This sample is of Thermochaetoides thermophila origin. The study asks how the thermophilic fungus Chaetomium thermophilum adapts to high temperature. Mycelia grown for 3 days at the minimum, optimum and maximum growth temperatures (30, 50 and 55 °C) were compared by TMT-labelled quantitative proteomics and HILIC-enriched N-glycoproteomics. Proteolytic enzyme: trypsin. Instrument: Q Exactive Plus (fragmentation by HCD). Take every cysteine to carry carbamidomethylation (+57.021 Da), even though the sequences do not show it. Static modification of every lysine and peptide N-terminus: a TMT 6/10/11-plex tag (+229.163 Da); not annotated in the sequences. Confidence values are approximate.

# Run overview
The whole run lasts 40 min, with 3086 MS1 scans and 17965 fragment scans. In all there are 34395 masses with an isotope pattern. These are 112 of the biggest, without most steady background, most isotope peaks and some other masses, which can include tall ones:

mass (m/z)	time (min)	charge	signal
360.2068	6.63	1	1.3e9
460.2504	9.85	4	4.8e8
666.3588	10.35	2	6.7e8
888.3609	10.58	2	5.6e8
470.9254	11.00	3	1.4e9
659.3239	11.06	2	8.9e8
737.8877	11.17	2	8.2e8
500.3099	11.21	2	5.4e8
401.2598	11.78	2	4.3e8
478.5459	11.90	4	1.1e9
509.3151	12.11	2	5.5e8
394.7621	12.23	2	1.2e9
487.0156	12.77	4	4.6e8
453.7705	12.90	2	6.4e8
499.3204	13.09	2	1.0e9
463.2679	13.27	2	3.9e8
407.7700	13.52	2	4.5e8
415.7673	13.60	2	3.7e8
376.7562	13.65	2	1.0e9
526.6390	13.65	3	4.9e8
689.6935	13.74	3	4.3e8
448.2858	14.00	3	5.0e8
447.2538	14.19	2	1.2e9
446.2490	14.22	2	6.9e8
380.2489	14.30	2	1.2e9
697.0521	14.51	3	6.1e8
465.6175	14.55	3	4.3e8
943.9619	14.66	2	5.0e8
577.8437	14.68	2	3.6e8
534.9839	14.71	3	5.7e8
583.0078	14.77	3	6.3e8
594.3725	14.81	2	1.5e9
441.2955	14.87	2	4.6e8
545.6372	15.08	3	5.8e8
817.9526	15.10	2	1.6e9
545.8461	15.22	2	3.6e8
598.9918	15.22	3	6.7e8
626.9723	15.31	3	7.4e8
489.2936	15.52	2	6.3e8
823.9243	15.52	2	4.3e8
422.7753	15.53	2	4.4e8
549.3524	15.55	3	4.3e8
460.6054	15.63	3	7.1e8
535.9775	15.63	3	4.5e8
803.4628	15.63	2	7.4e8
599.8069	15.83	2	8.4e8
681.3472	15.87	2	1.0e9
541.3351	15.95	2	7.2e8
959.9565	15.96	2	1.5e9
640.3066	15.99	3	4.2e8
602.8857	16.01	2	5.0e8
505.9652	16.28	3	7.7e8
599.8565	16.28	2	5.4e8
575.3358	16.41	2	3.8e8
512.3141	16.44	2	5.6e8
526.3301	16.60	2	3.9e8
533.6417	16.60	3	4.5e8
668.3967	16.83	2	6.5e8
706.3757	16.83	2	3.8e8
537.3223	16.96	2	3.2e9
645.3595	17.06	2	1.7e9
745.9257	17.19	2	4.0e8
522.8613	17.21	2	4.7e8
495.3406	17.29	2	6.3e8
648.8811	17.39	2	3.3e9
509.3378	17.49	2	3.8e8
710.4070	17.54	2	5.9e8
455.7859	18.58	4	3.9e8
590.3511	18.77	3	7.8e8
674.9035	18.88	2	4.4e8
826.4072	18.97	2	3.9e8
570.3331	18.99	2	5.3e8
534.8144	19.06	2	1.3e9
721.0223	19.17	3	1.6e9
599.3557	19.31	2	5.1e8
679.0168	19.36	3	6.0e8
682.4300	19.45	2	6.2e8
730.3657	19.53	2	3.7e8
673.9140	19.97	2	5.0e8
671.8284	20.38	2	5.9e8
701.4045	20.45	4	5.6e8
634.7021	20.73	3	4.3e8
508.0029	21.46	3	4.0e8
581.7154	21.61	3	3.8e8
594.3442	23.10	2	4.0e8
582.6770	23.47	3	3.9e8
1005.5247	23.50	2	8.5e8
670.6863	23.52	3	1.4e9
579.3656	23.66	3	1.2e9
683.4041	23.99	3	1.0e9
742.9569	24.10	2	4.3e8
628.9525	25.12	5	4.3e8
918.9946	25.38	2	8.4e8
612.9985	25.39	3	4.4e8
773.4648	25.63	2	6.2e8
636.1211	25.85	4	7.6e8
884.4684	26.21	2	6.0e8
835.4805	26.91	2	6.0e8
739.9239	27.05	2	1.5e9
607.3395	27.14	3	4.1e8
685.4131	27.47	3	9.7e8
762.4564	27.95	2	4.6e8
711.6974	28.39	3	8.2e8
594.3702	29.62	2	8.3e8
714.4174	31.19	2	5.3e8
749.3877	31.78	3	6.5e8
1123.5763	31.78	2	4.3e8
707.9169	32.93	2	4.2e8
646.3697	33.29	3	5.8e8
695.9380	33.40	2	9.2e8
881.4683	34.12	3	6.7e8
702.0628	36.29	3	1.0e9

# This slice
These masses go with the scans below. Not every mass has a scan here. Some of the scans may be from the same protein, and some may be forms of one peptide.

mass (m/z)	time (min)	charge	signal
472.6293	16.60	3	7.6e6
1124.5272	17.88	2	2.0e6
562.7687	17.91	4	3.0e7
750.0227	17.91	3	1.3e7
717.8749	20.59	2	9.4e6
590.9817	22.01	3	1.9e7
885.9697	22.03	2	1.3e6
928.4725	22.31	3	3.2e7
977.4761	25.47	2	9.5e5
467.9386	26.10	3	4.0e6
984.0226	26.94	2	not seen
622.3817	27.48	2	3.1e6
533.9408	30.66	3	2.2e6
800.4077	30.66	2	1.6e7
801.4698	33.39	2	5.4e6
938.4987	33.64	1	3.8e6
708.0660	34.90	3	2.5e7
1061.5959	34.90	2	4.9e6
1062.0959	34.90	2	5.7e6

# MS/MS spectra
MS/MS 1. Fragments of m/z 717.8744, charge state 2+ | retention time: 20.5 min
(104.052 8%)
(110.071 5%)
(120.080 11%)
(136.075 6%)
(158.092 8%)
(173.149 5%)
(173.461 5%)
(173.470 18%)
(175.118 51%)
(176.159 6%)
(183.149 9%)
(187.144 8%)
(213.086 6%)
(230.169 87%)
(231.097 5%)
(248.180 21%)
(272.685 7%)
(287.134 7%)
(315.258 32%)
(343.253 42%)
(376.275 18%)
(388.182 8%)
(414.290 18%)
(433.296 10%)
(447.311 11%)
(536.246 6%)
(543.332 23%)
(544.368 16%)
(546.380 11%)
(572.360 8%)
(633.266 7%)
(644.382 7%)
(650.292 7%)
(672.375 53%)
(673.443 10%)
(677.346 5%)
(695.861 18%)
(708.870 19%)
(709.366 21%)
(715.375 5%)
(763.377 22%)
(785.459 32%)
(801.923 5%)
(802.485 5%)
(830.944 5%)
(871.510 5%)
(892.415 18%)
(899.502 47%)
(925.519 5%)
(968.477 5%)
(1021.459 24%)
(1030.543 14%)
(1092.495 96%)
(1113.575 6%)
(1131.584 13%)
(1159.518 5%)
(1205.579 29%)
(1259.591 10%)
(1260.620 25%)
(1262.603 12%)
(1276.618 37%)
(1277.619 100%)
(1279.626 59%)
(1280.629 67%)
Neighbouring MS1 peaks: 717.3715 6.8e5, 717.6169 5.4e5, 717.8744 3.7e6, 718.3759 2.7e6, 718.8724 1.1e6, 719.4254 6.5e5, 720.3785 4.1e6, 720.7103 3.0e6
Ion assignments: 175.118 is y1, 536.246 is y4, 650.292 is y5, 763.377 is y6, 892.415 is y7, 1021.459 is y8, 1092.495 is y9, 343.253 is b1, 414.290 is b2, 543.332 is b3, 672.375 is b4, 785.459 is b5, 899.502 is b6, 1030.543 is b7, 1131.584 is b8, 1260.620 is b9, 158.092 is y1-NH3, 287.134 is y2-NH3, 388.182 is y3-NH3, 633.266 is y5-NH3, 1113.575 is b8-H2O, 315.258 is a1, 644.382 is a4, 871.510 is a6, 708.870 is precursor-H2O 2+, 709.366 is precursor-NH3 2+, 213.086 is internal-TE-H2O, 231.097 is internal-TE, 104.052 is immonium M, 230.169 is tag ion
Likeliest peptide: IAEEINMTER (firm, 99%)

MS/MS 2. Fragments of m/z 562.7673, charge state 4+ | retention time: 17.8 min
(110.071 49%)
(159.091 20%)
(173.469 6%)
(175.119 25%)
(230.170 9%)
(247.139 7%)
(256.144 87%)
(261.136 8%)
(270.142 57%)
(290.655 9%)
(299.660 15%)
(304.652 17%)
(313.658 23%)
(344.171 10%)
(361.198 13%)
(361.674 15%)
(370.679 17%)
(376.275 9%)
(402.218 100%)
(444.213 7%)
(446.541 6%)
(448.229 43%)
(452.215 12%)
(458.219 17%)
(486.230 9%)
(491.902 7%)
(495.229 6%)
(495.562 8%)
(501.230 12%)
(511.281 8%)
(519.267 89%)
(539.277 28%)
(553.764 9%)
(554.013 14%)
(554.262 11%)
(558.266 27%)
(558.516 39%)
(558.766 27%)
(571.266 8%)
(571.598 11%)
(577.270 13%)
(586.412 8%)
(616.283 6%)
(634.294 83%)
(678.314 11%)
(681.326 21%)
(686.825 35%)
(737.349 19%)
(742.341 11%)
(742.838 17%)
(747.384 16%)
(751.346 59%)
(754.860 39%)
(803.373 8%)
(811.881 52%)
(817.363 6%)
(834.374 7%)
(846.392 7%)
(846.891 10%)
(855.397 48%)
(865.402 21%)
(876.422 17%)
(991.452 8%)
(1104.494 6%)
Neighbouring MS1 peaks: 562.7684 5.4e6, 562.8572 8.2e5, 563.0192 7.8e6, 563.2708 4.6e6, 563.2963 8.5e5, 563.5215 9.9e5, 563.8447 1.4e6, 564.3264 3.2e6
Ion assignments: 175.119 is y1, 361.198 is y2, 448.229 is y3, 519.267 is y4, 634.294 is y5, 747.384 is y6, 876.422 is y7, 991.452 is y8, 681.326 is y11 2+, 754.860 is y12 2+, 811.881 is y13 2+, 855.397 is y14 2+, 616.283 is y15 3+, 402.218 is b2, 539.277 is b3, 270.142 is b3 2+, 313.658 is b4 2+, 370.679 is b5 2+, 444.213 is b6 2+, 686.825 is b10 2+, 458.219 is b10 3+, 751.346 is b11 2+, 501.230 is b11 3+, 865.402 is b13 2+, 577.270 is b13 3+, 344.171 is y2-NH3, 803.373 is y13-NH3 2+, 846.392 is y14-H2O 2+, 846.891 is y14-NH3 2+, 261.136 is b3-H2O 2+, 304.652 is b4-H2O 2+, 361.674 is b5-H2O 2+, 678.314 is b10-NH3 2+, 742.341 is b11-H2O 2+, 742.838 is b11-NH3 2+, 511.281 is a3, 558.266 is precursor-H2O 4+, 558.516 is precursor-NH3 4+, 486.230 is internal-VRDD, 110.071 is immonium H, 159.091 is immonium W, 230.170 is tag ion, 558.766 is precursor-NH3 4+ M+1
Likeliest peptide: GDHSNFVRDDELDASWR (firm, 99%)

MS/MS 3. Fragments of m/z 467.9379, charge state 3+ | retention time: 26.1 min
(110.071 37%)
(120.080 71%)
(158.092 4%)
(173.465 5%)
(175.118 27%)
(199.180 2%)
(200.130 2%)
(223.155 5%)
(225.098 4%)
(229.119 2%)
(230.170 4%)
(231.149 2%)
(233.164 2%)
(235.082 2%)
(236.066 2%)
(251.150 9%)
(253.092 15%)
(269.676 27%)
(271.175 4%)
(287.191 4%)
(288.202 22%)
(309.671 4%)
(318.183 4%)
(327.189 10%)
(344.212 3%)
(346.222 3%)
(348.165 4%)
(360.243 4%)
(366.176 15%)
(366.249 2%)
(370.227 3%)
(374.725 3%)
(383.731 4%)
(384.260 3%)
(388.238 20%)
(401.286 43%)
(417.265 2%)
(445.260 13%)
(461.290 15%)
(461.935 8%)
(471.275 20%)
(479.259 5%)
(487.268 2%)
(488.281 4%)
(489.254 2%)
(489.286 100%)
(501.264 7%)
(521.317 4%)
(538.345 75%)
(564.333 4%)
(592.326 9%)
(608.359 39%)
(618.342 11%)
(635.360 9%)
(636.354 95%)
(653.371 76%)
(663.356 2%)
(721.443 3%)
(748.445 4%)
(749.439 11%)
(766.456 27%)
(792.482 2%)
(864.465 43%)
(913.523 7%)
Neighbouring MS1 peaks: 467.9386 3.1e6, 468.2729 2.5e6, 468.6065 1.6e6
Ion assignments: 175.118 is y1, 288.202 is y2, 401.286 is y3, 538.345 is y4, 269.676 is y4 2+, 653.371 is y5, 327.189 is y5 2+, 766.456 is y6, 383.731 is y6 2+, 913.523 is y7, 287.191 is b1, 388.238 is b2, 489.286 is b3, 636.354 is b4, 749.439 is b5, 864.465 is b6, 501.264 is b7 2+, 158.092 is y1-NH3, 271.175 is y2-NH3, 384.260 is y3-NH3, 521.317 is y4-NH3, 635.360 is y5-H2O, 318.183 is y5-H2O 2+, 748.445 is y6-H2O, 374.725 is y6-H2O 2+, 370.227 is b2-H2O, 471.275 is b3-H2O, 618.342 is b4-H2O, 360.243 is a2, 461.290 is a3, 608.359 is a4, 721.443 is a5, 461.935 is precursor-H2O 3+, 223.155 is internal-HL-CO, 225.098 is internal-DH-CO, 229.119 is internal-ID, 251.150 is internal-HL, 253.092 is internal-DH, 366.176 is internal-IDH, 479.259 is internal-IDHL, 110.071 is immonium H, 120.080 is immonium F, 230.170 is tag ion
Likeliest peptide: GTTFIDHLLR (firm, 99%)

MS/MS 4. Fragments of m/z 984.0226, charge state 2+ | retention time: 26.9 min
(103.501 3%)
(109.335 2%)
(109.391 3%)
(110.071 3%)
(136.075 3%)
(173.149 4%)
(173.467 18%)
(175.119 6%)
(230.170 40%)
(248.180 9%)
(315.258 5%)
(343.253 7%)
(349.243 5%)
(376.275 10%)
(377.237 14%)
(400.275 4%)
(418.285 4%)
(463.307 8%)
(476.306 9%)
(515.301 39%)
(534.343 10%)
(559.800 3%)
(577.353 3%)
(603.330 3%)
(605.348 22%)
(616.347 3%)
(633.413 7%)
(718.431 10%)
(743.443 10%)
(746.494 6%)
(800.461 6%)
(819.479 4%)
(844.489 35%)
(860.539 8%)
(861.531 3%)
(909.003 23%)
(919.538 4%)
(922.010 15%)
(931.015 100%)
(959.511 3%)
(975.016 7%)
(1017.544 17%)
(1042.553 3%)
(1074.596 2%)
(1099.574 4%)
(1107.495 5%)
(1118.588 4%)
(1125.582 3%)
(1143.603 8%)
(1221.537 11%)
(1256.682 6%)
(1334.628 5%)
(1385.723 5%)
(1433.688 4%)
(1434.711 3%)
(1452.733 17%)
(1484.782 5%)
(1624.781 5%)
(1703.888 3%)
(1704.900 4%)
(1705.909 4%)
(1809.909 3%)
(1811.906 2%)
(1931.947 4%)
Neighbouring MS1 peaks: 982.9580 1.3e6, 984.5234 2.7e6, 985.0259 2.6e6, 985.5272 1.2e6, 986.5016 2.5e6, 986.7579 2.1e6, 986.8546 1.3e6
Ion assignments: 376.275 is y1, 463.307 is y2, 534.343 is y3, 633.413 is y4, 746.494 is y5, 860.539 is y6, 1452.733 is y12, 1624.781 is y14, 343.253 is b1, 400.275 is b2, 515.301 is b3, 616.347 is b4, 1107.495 is b9, 1221.537 is b10, 1334.628 is b11, 1433.688 is b12, 1434.711 is y12-H2O, 315.258 is a1, 975.016 is precursor-H2O 2+, 230.170 is tag ion
Likeliest peptide: IGN(deam)TGGMMDNIVASK (firm, 99%)

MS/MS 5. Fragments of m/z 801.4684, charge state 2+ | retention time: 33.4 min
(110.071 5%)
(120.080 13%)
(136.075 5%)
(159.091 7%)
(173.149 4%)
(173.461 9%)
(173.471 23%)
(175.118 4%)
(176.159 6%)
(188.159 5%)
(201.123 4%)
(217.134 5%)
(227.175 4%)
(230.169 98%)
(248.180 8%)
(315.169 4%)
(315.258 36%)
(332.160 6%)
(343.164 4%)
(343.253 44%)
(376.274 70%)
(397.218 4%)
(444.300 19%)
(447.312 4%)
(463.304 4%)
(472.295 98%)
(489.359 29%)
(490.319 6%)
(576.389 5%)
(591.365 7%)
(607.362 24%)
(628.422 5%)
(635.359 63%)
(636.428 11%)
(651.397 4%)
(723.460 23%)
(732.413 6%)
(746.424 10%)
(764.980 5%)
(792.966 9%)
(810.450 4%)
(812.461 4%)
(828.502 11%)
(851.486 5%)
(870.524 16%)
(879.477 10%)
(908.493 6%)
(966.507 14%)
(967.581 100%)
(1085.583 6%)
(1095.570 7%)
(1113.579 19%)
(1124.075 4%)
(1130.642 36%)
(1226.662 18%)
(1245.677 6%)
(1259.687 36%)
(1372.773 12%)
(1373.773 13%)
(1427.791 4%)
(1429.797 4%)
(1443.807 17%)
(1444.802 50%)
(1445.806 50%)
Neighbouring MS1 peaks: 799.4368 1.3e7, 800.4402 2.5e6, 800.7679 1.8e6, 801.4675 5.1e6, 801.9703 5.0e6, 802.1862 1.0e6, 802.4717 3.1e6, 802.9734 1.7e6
Ion assignments: 376.274 is y1, 489.359 is y2, 636.428 is y3, 723.460 is y4, 870.524 is y5, 967.581 is y6, 1130.642 is y7, 1259.687 is y8, 343.253 is b1, 472.295 is b2, 635.359 is b3, 732.413 is b4, 879.477 is b5, 966.507 is b6, 1113.579 is b7, 1226.662 is b8, 1095.570 is b7-H2O, 315.258 is a1, 444.300 is a2, 607.362 is a3, 851.486 is a5, 1085.583 is a7, 332.160 is internal-PFS, 120.080 is immonium F, 136.075 is immonium Y, 230.169 is tag ion
Likeliest peptide: IEYPFSFIK (firm, 99%)

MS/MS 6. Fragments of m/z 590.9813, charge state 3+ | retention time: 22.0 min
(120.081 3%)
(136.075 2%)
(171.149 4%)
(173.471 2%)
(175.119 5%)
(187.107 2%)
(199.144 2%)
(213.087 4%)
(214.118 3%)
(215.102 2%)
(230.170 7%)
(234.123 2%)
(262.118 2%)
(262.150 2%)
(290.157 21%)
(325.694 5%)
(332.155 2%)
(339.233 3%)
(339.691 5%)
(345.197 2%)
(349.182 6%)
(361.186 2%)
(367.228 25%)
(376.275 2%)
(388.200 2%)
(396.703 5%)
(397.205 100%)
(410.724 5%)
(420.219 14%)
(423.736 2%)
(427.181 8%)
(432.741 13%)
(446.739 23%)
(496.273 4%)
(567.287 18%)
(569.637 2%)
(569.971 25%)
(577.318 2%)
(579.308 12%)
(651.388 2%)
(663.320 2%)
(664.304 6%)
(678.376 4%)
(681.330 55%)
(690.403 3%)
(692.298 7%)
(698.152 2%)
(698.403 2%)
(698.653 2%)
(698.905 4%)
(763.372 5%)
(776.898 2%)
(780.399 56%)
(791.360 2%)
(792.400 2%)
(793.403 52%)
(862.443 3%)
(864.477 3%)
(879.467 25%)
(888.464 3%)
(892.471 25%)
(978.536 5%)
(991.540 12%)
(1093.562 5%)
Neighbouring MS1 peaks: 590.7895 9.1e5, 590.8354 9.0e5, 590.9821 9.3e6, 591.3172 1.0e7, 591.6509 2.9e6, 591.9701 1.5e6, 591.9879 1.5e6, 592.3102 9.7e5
Ion assignments: 175.119 is y1, 262.150 is y2, 349.182 is y3, 420.219 is y4, 567.287 is y5, 681.330 is y6, 780.399 is y7, 879.467 is y8, 978.536 is y9, 1093.562 is y10, 367.228 is b1, 579.308 is b3, 290.157 is b3 2+, 678.376 is b4, 339.691 is b4 2+, 793.403 is b5, 397.205 is b5 2+, 892.471 is b6, 446.739 is b6 2+, 991.540 is b7, 496.273 is b7 2+, 332.155 is y3-NH3, 663.320 is y6-H2O, 664.304 is y6-NH3, 763.372 is y7-NH3, 862.443 is y8-NH3, 388.200 is b5-H2O 2+, 339.233 is a1, 864.477 is a6, 171.149 is internal-VV-CO, 187.107 is internal-DV-CO, 199.144 is internal-VV, 213.087 is internal-PD, 214.118 is internal-VN, 215.102 is internal-DV, 234.123 is internal-NF-CO, 262.118 is internal-NF, 361.186 is internal-VNF, 427.181 is internal-PDVD, 120.081 is immonium F, 230.170 is tag ion
Likeliest peptide: HPDVDVVVNFASSR (firm, 99%)

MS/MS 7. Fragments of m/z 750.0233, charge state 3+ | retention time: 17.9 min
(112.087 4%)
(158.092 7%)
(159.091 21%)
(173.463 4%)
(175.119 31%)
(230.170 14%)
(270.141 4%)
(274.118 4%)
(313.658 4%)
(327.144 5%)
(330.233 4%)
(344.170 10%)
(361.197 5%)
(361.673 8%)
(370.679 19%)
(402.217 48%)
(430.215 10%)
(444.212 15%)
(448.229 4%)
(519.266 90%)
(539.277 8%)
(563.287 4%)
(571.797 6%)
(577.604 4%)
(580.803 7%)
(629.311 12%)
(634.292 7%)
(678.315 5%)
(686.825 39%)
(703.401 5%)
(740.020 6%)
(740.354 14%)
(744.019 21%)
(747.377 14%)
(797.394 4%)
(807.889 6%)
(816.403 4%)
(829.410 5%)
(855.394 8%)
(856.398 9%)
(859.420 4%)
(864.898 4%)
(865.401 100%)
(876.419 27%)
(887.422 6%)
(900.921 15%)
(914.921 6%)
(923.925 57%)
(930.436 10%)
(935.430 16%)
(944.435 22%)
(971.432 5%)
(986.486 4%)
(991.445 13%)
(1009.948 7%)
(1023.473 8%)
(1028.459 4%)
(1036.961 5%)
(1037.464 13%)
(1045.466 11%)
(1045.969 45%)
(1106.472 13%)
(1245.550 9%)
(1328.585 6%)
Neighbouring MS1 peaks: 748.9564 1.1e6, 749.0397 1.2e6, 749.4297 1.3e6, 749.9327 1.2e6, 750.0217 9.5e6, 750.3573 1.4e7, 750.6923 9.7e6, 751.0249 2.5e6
The same neutral mass as scan 2, at another charge and at about the same time. Shared peaks include scan 2's y2, y3, y4, y5, y6, y7, y8 and y14 2+.
Ion assignments: 175.119 is y1, 361.197 is y2, 448.229 is y3, 519.266 is y4, 634.292 is y5, 747.377 is y6, 876.419 is y7, 991.445 is y8, 1106.472 is y9, 855.394 is y14 2+, 923.925 is y15 2+, 402.217 is b2, 539.277 is b3, 270.141 is b3 2+, 313.658 is b4 2+, 740.354 is b5, 370.679 is b5 2+, 887.422 is b6, 444.212 is b6 2+, 986.486 is b7, 571.797 is b8 2+, 629.311 is b9 2+, 686.825 is b10 2+, 807.889 is b12 2+, 865.401 is b13 2+, 900.921 is b14 2+, 944.435 is b15 2+, 158.092 is y1-NH3, 344.170 is y2-NH3, 430.215 is y3-H2O, 1245.550 is y10-NH3, 914.921 is y15-H2O 2+, 361.673 is b5-H2O 2+, 563.287 is b8-NH3 2+, 678.315 is b10-NH3 2+, 856.398 is b13-H2O 2+, 935.430 is b15-H2O 2+, 859.420 is a6, 744.019 is precursor-H2O 3+, 274.118 is internal-SW, 112.087 is immonium R-NH3, 159.091 is immonium W, 230.170 is tag ion
Likeliest peptide: GDHSNFVRDDELDASWR (firm, 99%)

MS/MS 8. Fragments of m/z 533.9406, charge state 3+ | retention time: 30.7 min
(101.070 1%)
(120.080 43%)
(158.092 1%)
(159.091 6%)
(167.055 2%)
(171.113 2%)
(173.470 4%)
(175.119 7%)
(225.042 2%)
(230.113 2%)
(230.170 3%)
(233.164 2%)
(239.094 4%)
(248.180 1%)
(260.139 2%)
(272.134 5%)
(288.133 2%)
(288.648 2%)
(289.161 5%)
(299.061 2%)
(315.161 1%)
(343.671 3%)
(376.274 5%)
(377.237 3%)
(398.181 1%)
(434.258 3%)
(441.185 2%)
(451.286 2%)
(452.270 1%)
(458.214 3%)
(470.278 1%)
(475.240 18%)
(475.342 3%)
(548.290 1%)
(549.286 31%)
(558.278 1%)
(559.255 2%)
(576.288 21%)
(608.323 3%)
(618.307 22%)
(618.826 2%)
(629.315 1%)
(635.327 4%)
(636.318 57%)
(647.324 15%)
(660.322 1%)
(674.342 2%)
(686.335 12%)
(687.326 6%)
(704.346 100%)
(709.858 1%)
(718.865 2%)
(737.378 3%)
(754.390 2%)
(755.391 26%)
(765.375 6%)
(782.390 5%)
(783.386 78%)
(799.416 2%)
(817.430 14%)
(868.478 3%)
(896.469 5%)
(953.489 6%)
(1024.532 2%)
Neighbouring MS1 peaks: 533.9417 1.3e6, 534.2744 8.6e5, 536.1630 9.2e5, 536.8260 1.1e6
Ion assignments: 175.119 is y1, 289.161 is y2, 475.240 is y3, 576.288 is y4, 288.648 is y4 2+, 647.324 is y5, 704.346 is y6, 817.430 is y7, 377.237 is b1, 434.258 is b2, 549.286 is b3, 636.318 is b4, 783.386 is b5, 896.469 is b6, 953.489 is b7, 1024.532 is b8, 158.092 is y1-NH3, 272.134 is y2-NH3, 458.214 is y3-NH3, 558.278 is y4-H2O, 559.255 is y4-NH3, 629.315 is y5-H2O, 315.161 is y5-H2O 2+, 686.335 is y6-H2O, 687.326 is y6-NH3, 343.671 is y6-H2O 2+, 799.416 is y7-H2O, 618.307 is b4-H2O, 765.375 is b5-H2O, 608.323 is a4, 755.391 is a5, 868.478 is a6, 171.113 is internal-LG, 230.113 is internal-GAT, 260.139 is internal-TW-CO, 288.133 is internal-TW, 120.080 is immonium F, 159.091 is immonium W, 230.170 is tag ion
Likeliest peptide: FGN(deam)SFLGATWNR (firm, 99%)

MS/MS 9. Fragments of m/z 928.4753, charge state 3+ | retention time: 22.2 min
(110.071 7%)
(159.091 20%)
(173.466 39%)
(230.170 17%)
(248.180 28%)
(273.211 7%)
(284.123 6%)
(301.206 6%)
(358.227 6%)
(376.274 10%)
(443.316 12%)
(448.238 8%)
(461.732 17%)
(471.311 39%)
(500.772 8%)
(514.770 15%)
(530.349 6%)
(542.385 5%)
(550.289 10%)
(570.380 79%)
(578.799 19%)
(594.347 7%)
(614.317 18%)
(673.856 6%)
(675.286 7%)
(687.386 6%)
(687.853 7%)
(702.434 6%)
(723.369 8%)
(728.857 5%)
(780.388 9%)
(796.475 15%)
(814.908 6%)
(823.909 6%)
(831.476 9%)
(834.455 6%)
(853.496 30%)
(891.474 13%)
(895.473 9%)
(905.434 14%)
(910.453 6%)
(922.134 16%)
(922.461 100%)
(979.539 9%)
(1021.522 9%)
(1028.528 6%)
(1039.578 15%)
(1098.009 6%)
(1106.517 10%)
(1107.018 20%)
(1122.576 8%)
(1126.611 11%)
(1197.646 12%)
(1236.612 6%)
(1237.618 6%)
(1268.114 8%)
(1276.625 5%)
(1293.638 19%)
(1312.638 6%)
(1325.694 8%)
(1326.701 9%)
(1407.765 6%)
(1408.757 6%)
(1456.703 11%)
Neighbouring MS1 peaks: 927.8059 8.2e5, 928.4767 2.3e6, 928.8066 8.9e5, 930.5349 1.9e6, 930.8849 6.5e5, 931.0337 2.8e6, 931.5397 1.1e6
Ion assignments: 376.274 is y1, 594.347 is y3, 895.473 is y6, 448.238 is y6 2+, 687.386 is b4, 834.455 is b5, 891.474 is b6, 1028.528 is b7, 514.770 is b7 2+, 550.289 is b8 2+, 578.799 is b9 2+, 614.317 is b10 2+, 687.853 is b11 2+, 723.369 is b12 2+, 780.388 is b13 2+, 823.909 is b14 2+, 530.349 is y3-CH4SO, 702.434 is y5-CH4SO, 831.476 is y6-CH4SO, 814.908 is b14-H2O 2+, 922.134 is precursor-H2O 3+, 922.461 is precursor-NH3 3+, 110.071 is immonium H, 230.170 is tag ion
Likeliest peptide: TEVQFGHAGAFANSQLETAAM(ox)K selected as M+1 (good, 90%); else TEVQFGHAGAFANSQ(deam)LETAAM(ox)K (speculative, 5%)
The 1 Da shift has two readings: isotope or deamidation.

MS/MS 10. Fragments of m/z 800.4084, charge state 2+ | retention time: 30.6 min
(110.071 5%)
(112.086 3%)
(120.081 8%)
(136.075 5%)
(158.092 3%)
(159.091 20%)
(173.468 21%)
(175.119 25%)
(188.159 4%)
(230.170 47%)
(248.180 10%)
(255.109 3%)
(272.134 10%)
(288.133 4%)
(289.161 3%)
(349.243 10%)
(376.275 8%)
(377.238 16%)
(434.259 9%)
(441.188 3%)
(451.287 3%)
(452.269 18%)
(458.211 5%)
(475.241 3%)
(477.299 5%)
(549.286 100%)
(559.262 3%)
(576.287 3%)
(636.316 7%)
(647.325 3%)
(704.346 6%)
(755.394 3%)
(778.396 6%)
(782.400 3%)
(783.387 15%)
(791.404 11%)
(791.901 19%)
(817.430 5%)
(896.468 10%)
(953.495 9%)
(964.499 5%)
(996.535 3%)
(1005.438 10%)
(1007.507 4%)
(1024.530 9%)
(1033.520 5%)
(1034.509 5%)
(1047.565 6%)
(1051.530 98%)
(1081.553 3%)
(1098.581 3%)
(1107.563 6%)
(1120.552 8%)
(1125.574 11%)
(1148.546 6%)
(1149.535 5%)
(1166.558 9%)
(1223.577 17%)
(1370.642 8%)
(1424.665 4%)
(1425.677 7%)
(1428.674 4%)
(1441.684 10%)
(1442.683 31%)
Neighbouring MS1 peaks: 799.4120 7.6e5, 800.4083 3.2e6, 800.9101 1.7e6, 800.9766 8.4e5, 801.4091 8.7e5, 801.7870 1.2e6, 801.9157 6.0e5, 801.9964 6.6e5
The same neutral mass as scan 8, at another charge and at about the same time. The peaks in common include scan 8's b8, y1, y2, y3, y4, y5, y6 and y7.
Ion assignments: 175.119 is y1, 289.161 is y2, 475.241 is y3, 576.287 is y4, 647.325 is y5, 704.346 is y6, 817.430 is y7, 964.499 is y8, 1051.530 is y9, 1166.558 is y10, 1223.577 is y11, 377.238 is b1, 434.259 is b2, 549.286 is b3, 636.316 is b4, 783.387 is b5, 896.468 is b6, 953.495 is b7, 1024.530 is b8, 1125.574 is b9, 158.092 is y1-NH3, 272.134 is y2-NH3, 458.211 is y3-NH3, 559.262 is y4-NH3, 1033.520 is y9-H2O, 1034.509 is y9-NH3, 1148.546 is y10-H2O, 1149.535 is y10-NH3, 1007.507 is b8-NH3, 1107.563 is b9-H2O, 349.243 is a1, 755.394 is a5, 996.535 is a8, 791.404 is precursor-H2O 2+, 791.901 is precursor-NH3 2+, 288.133 is internal-TW, 112.086 is immonium R-NH3, 120.081 is immonium F, 159.091 is immonium W, 230.170 is tag ion
Likeliest peptide: FGN(deam)SFLGATWNR (firm, 99%)

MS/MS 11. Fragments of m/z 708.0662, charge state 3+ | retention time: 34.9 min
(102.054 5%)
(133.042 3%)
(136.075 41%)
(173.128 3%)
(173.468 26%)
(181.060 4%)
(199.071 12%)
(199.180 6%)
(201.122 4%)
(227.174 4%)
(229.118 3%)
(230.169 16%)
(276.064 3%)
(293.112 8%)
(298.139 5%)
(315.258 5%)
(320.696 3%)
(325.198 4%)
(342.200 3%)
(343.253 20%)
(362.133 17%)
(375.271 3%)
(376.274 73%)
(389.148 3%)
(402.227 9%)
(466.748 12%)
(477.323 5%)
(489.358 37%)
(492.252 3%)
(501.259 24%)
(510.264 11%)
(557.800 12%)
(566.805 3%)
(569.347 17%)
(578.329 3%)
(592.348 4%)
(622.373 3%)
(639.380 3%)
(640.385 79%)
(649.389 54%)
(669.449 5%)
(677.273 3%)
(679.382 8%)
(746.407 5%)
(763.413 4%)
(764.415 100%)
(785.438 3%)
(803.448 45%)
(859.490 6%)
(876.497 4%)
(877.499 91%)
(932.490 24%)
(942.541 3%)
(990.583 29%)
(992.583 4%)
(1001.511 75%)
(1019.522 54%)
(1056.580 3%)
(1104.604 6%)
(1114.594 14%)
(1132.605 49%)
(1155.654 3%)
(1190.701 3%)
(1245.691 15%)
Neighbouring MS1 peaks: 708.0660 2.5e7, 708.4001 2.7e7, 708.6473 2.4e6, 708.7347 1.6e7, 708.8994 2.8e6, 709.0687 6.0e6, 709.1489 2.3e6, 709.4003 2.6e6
Ion assignments: 376.274 is y1, 489.358 is y2, 649.389 is y3, 325.198 is y3 2+, 764.415 is y4, 877.499 is y5, 990.583 is y6, 1190.701 is y8, 343.253 is b1, 569.347 is b3, 640.385 is b4, 803.448 is b5, 932.490 is b6, 1019.522 is b7, 1132.605 is b8, 1245.691 is b9, 746.407 is y4-H2O, 859.490 is y5-H2O, 622.373 is b4-H2O, 785.438 is b5-H2O, 1001.511 is b7-H2O, 1114.594 is b8-H2O, 315.258 is a1, 1104.604 is a8, 173.128 is internal-SL-CO, 199.180 is internal-LI-CO, 201.122 is internal-SL, 227.174 is internal-LI, 229.118 is internal-LD, 276.064 is internal-DC, 293.112 is internal-YE, 298.139 is internal-PEA, 342.200 is internal-ILD, 389.148 is internal-LDC, 677.273 is internal-PEAYES, 102.054 is immonium E, 133.042 is immonium C(cam), 136.075 is immonium Y, 230.169 is tag ion
Likeliest peptide: IPEAYESLILDCLK (firm, 99%)

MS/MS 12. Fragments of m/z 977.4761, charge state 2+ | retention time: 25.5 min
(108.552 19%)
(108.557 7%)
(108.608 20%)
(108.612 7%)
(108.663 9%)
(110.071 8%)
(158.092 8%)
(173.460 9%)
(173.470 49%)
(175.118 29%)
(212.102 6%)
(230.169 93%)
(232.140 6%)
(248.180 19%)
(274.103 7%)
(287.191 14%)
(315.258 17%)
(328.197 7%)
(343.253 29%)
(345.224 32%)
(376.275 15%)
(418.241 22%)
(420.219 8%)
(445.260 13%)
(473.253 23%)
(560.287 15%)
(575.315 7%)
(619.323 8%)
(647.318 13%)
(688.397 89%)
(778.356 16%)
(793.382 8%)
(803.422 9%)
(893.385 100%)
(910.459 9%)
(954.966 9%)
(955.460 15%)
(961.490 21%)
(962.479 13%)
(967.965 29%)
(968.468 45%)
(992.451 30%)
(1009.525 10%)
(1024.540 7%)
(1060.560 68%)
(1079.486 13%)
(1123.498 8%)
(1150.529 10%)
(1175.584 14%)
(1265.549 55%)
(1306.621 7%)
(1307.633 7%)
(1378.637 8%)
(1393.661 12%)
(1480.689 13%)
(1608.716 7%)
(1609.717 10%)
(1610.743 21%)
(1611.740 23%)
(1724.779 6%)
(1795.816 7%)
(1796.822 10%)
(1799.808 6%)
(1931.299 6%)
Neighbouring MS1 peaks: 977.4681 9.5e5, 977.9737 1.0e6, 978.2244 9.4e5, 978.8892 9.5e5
Ion assignments: 175.118 is y1, 232.140 is y2, 345.224 is y3, 575.315 is y5, 688.397 is y6, 803.422 is y7, 961.490 is y9, 1060.560 is y10, 1175.584 is y11, 1306.621 is y12, 1393.661 is y13, 1480.689 is y14, 287.191 is b1, 473.253 is b3, 560.287 is b4, 647.318 is b5, 778.356 is b6, 893.385 is b7, 992.451 is b8, 1079.486 is b9, 1150.529 is b10, 1265.549 is b11, 1378.637 is b12, 1608.716 is b14, 158.092 is y1-NH3, 328.197 is y3-NH3, 445.260 is a3, 619.323 is a5, 967.965 is precursor-H2O 2+, 968.468 is precursor-NH3 2+, 274.103 is internal-GES, 230.169 is tag ion, 1307.633 is y12 M+1, 1609.717 is b14 M+1
Likeliest peptide: GGESSMDVSADLTELGR selected as M+1 (firm, 99%)

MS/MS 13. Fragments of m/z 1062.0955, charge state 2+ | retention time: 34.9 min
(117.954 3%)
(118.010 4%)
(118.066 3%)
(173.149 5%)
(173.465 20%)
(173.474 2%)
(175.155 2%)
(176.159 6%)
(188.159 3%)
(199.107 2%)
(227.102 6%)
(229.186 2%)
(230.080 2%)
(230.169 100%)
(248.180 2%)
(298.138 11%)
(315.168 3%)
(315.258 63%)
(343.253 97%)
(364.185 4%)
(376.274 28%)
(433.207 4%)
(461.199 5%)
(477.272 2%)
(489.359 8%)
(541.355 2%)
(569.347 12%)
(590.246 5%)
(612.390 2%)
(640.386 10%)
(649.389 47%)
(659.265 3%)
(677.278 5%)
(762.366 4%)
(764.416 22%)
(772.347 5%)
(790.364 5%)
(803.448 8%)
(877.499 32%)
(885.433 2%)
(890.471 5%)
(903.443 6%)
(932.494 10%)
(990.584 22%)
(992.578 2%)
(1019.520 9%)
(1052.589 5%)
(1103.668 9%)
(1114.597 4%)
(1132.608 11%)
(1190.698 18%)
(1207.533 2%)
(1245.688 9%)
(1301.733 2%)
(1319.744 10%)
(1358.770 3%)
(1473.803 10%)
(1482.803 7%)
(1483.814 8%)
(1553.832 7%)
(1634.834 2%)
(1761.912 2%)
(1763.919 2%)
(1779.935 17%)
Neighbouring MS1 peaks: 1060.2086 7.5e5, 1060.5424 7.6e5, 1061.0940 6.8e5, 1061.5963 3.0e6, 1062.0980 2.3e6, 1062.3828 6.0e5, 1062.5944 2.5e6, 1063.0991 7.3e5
Ion assignments: 376.274 is y1, 489.359 is y2, 649.389 is y3, 764.416 is y4, 877.499 is y5, 990.584 is y6, 1103.668 is y7, 1190.698 is y8, 1319.744 is y9, 1482.803 is y10, 1553.832 is y11, 1779.935 is y13, 890.471 is y13 2+, 343.253 is b1, 569.347 is b3, 640.386 is b4, 803.448 is b5, 932.494 is b6, 1019.520 is b7, 1132.608 is b8, 1245.688 is b9, 1358.770 is b10, 1473.803 is b11, 1301.733 is y9-H2O, 1761.912 is y13-H2O, 1114.597 is b8-H2O, 315.258 is a1, 541.355 is a3, 612.390 is a4, 1052.589 is precursor-H2O 2+, 199.107 is internal-PE-CO, 227.102 is internal-PE, 298.138 is internal-PEA, 461.199 is internal-PEAY, 590.246 is internal-PEAYE, 677.278 is internal-PEAYES, 230.169 is tag ion, 1483.814 is y10 M+1
Likeliest peptide: IPEAYESLILDCLK selected as M+1 (firm, 99%)

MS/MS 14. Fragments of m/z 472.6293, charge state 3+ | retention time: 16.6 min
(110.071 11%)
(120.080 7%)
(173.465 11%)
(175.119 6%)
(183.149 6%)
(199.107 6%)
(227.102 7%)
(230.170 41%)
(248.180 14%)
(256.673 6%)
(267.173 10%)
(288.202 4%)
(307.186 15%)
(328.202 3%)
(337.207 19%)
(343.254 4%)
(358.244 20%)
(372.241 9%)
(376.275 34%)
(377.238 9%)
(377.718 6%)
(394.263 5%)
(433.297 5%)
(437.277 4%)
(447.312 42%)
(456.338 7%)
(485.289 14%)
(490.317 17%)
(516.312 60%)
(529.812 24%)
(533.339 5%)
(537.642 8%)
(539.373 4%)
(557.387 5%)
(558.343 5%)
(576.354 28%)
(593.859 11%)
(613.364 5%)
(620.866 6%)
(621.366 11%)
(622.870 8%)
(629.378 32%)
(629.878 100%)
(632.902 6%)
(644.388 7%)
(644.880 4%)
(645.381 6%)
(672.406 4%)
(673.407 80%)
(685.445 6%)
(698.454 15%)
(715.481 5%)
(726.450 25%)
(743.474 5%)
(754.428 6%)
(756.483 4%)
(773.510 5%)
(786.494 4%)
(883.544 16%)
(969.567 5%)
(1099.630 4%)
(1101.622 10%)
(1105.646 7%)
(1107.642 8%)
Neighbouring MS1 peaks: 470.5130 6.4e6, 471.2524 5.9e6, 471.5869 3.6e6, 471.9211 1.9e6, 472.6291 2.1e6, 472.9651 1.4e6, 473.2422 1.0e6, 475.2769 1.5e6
Ion assignments: 376.275 is y1, 447.312 is y2, 576.354 is y3, 673.407 is y4, 337.207 is y4 2+, 786.494 is y5, 883.544 is y6, 377.238 is b1, 533.339 is b2, 267.173 is b2 2+, 743.474 is b4, 372.241 is b4 2+, 969.567 is b6, 485.289 is b6 2+, 558.343 is y3-H2O, 328.202 is y4-H2O 2+, 516.312 is b2-NH3, 613.364 is b3-NH3, 307.186 is b3-NH3 2+, 726.450 is b4-NH3, 715.481 is a4, 199.107 is internal-PE-CO, 227.102 is internal-PE, 120.080 is immonium F, 230.170 is tag ion
Likeliest peptide: FRPLPEAK (firm, 99%)

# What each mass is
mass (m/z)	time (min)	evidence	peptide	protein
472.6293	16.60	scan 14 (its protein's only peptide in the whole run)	FRPLPEAK	OPA3-like protein (G0SBL6) (rests on one peptide)
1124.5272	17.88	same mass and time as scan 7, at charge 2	GDHSNFVRDDELDASWR	Glucose-6-phosphate 1-dehydrogenase (G0SCL4)
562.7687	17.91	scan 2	GDHSNFVRDDELDASWR	Glucose-6-phosphate 1-dehydrogenase (G0SCL4)
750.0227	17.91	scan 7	GDHSNFVRDDELDASWR	Glucose-6-phosphate 1-dehydrogenase (G0SCL4)
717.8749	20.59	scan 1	IAEEINMTER	Putative sequence-specific DNA binding protein (G0SHD3)
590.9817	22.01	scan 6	HPDVDVVVNFASSR	ATP citrate synthase (G0S246)
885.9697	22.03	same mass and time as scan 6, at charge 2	HPDVDVVVNFASSR	ATP citrate synthase (G0S246)
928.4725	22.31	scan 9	TEVQFGHAGAFANSQLETAAM(ox)K selected as M+1	ATP citrate synthase (G0S246)
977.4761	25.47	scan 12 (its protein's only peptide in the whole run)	GGESSMDVSADLTELGR selected as M+1	Carbohydrate kinase PfkB domain-containing protein (G0SBN7) (rests on one peptide)
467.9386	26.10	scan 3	GTTFIDHLLR	ATP citrate synthase (G0S246)
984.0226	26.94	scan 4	IGN(deam)TGGMMDNIVASK	ATP citrate synthase (G0S246)
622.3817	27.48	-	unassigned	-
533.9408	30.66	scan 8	FGN(deam)SFLGATWNR	Glucose-6-phosphate 1-dehydrogenase (G0SCL4)
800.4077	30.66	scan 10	FGN(deam)SFLGATWNR	Glucose-6-phosphate 1-dehydrogenase (G0SCL4)
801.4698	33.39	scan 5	IEYPFSFIK	Putative sequence-specific DNA binding protein (G0SHD3)
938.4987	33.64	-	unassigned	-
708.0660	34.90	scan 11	IPEAYESLILDCLK	Glucose-6-phosphate 1-dehydrogenase (G0SCL4)
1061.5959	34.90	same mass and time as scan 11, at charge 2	IPEAYESLILDCLK	Glucose-6-phosphate 1-dehydrogenase (G0SCL4)
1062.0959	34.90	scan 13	IPEAYESLILDCLK selected as M+1	Glucose-6-phosphate 1-dehydrogenase (G0SCL4)

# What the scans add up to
- Scans 1 and 5: 2 peptides of Putative sequence-specific DNA binding protein (CTHT_0069620, G0SHD3, Chaetomium thermophilum). These scans cover residues 126-135 and 256-264 of its 641 residues.
- Scans 2, 7, 8, 10, 11 and 13: 3 peptides of Glucose-6-phosphate 1-dehydrogenase (CTHT_0057650, G0SCL4, Chaetomium thermophilum). These scans cover residues 203-214 and 416-446 of its 576 residues.
- Scans 3, 4, 6 and 9: 4 peptides of ATP citrate synthase (CTHT_0015950, G0S246, Chaetomium thermophilum). These scans cover residues 108-121, 181-195, 239-248 and 299-320 of its 659 residues.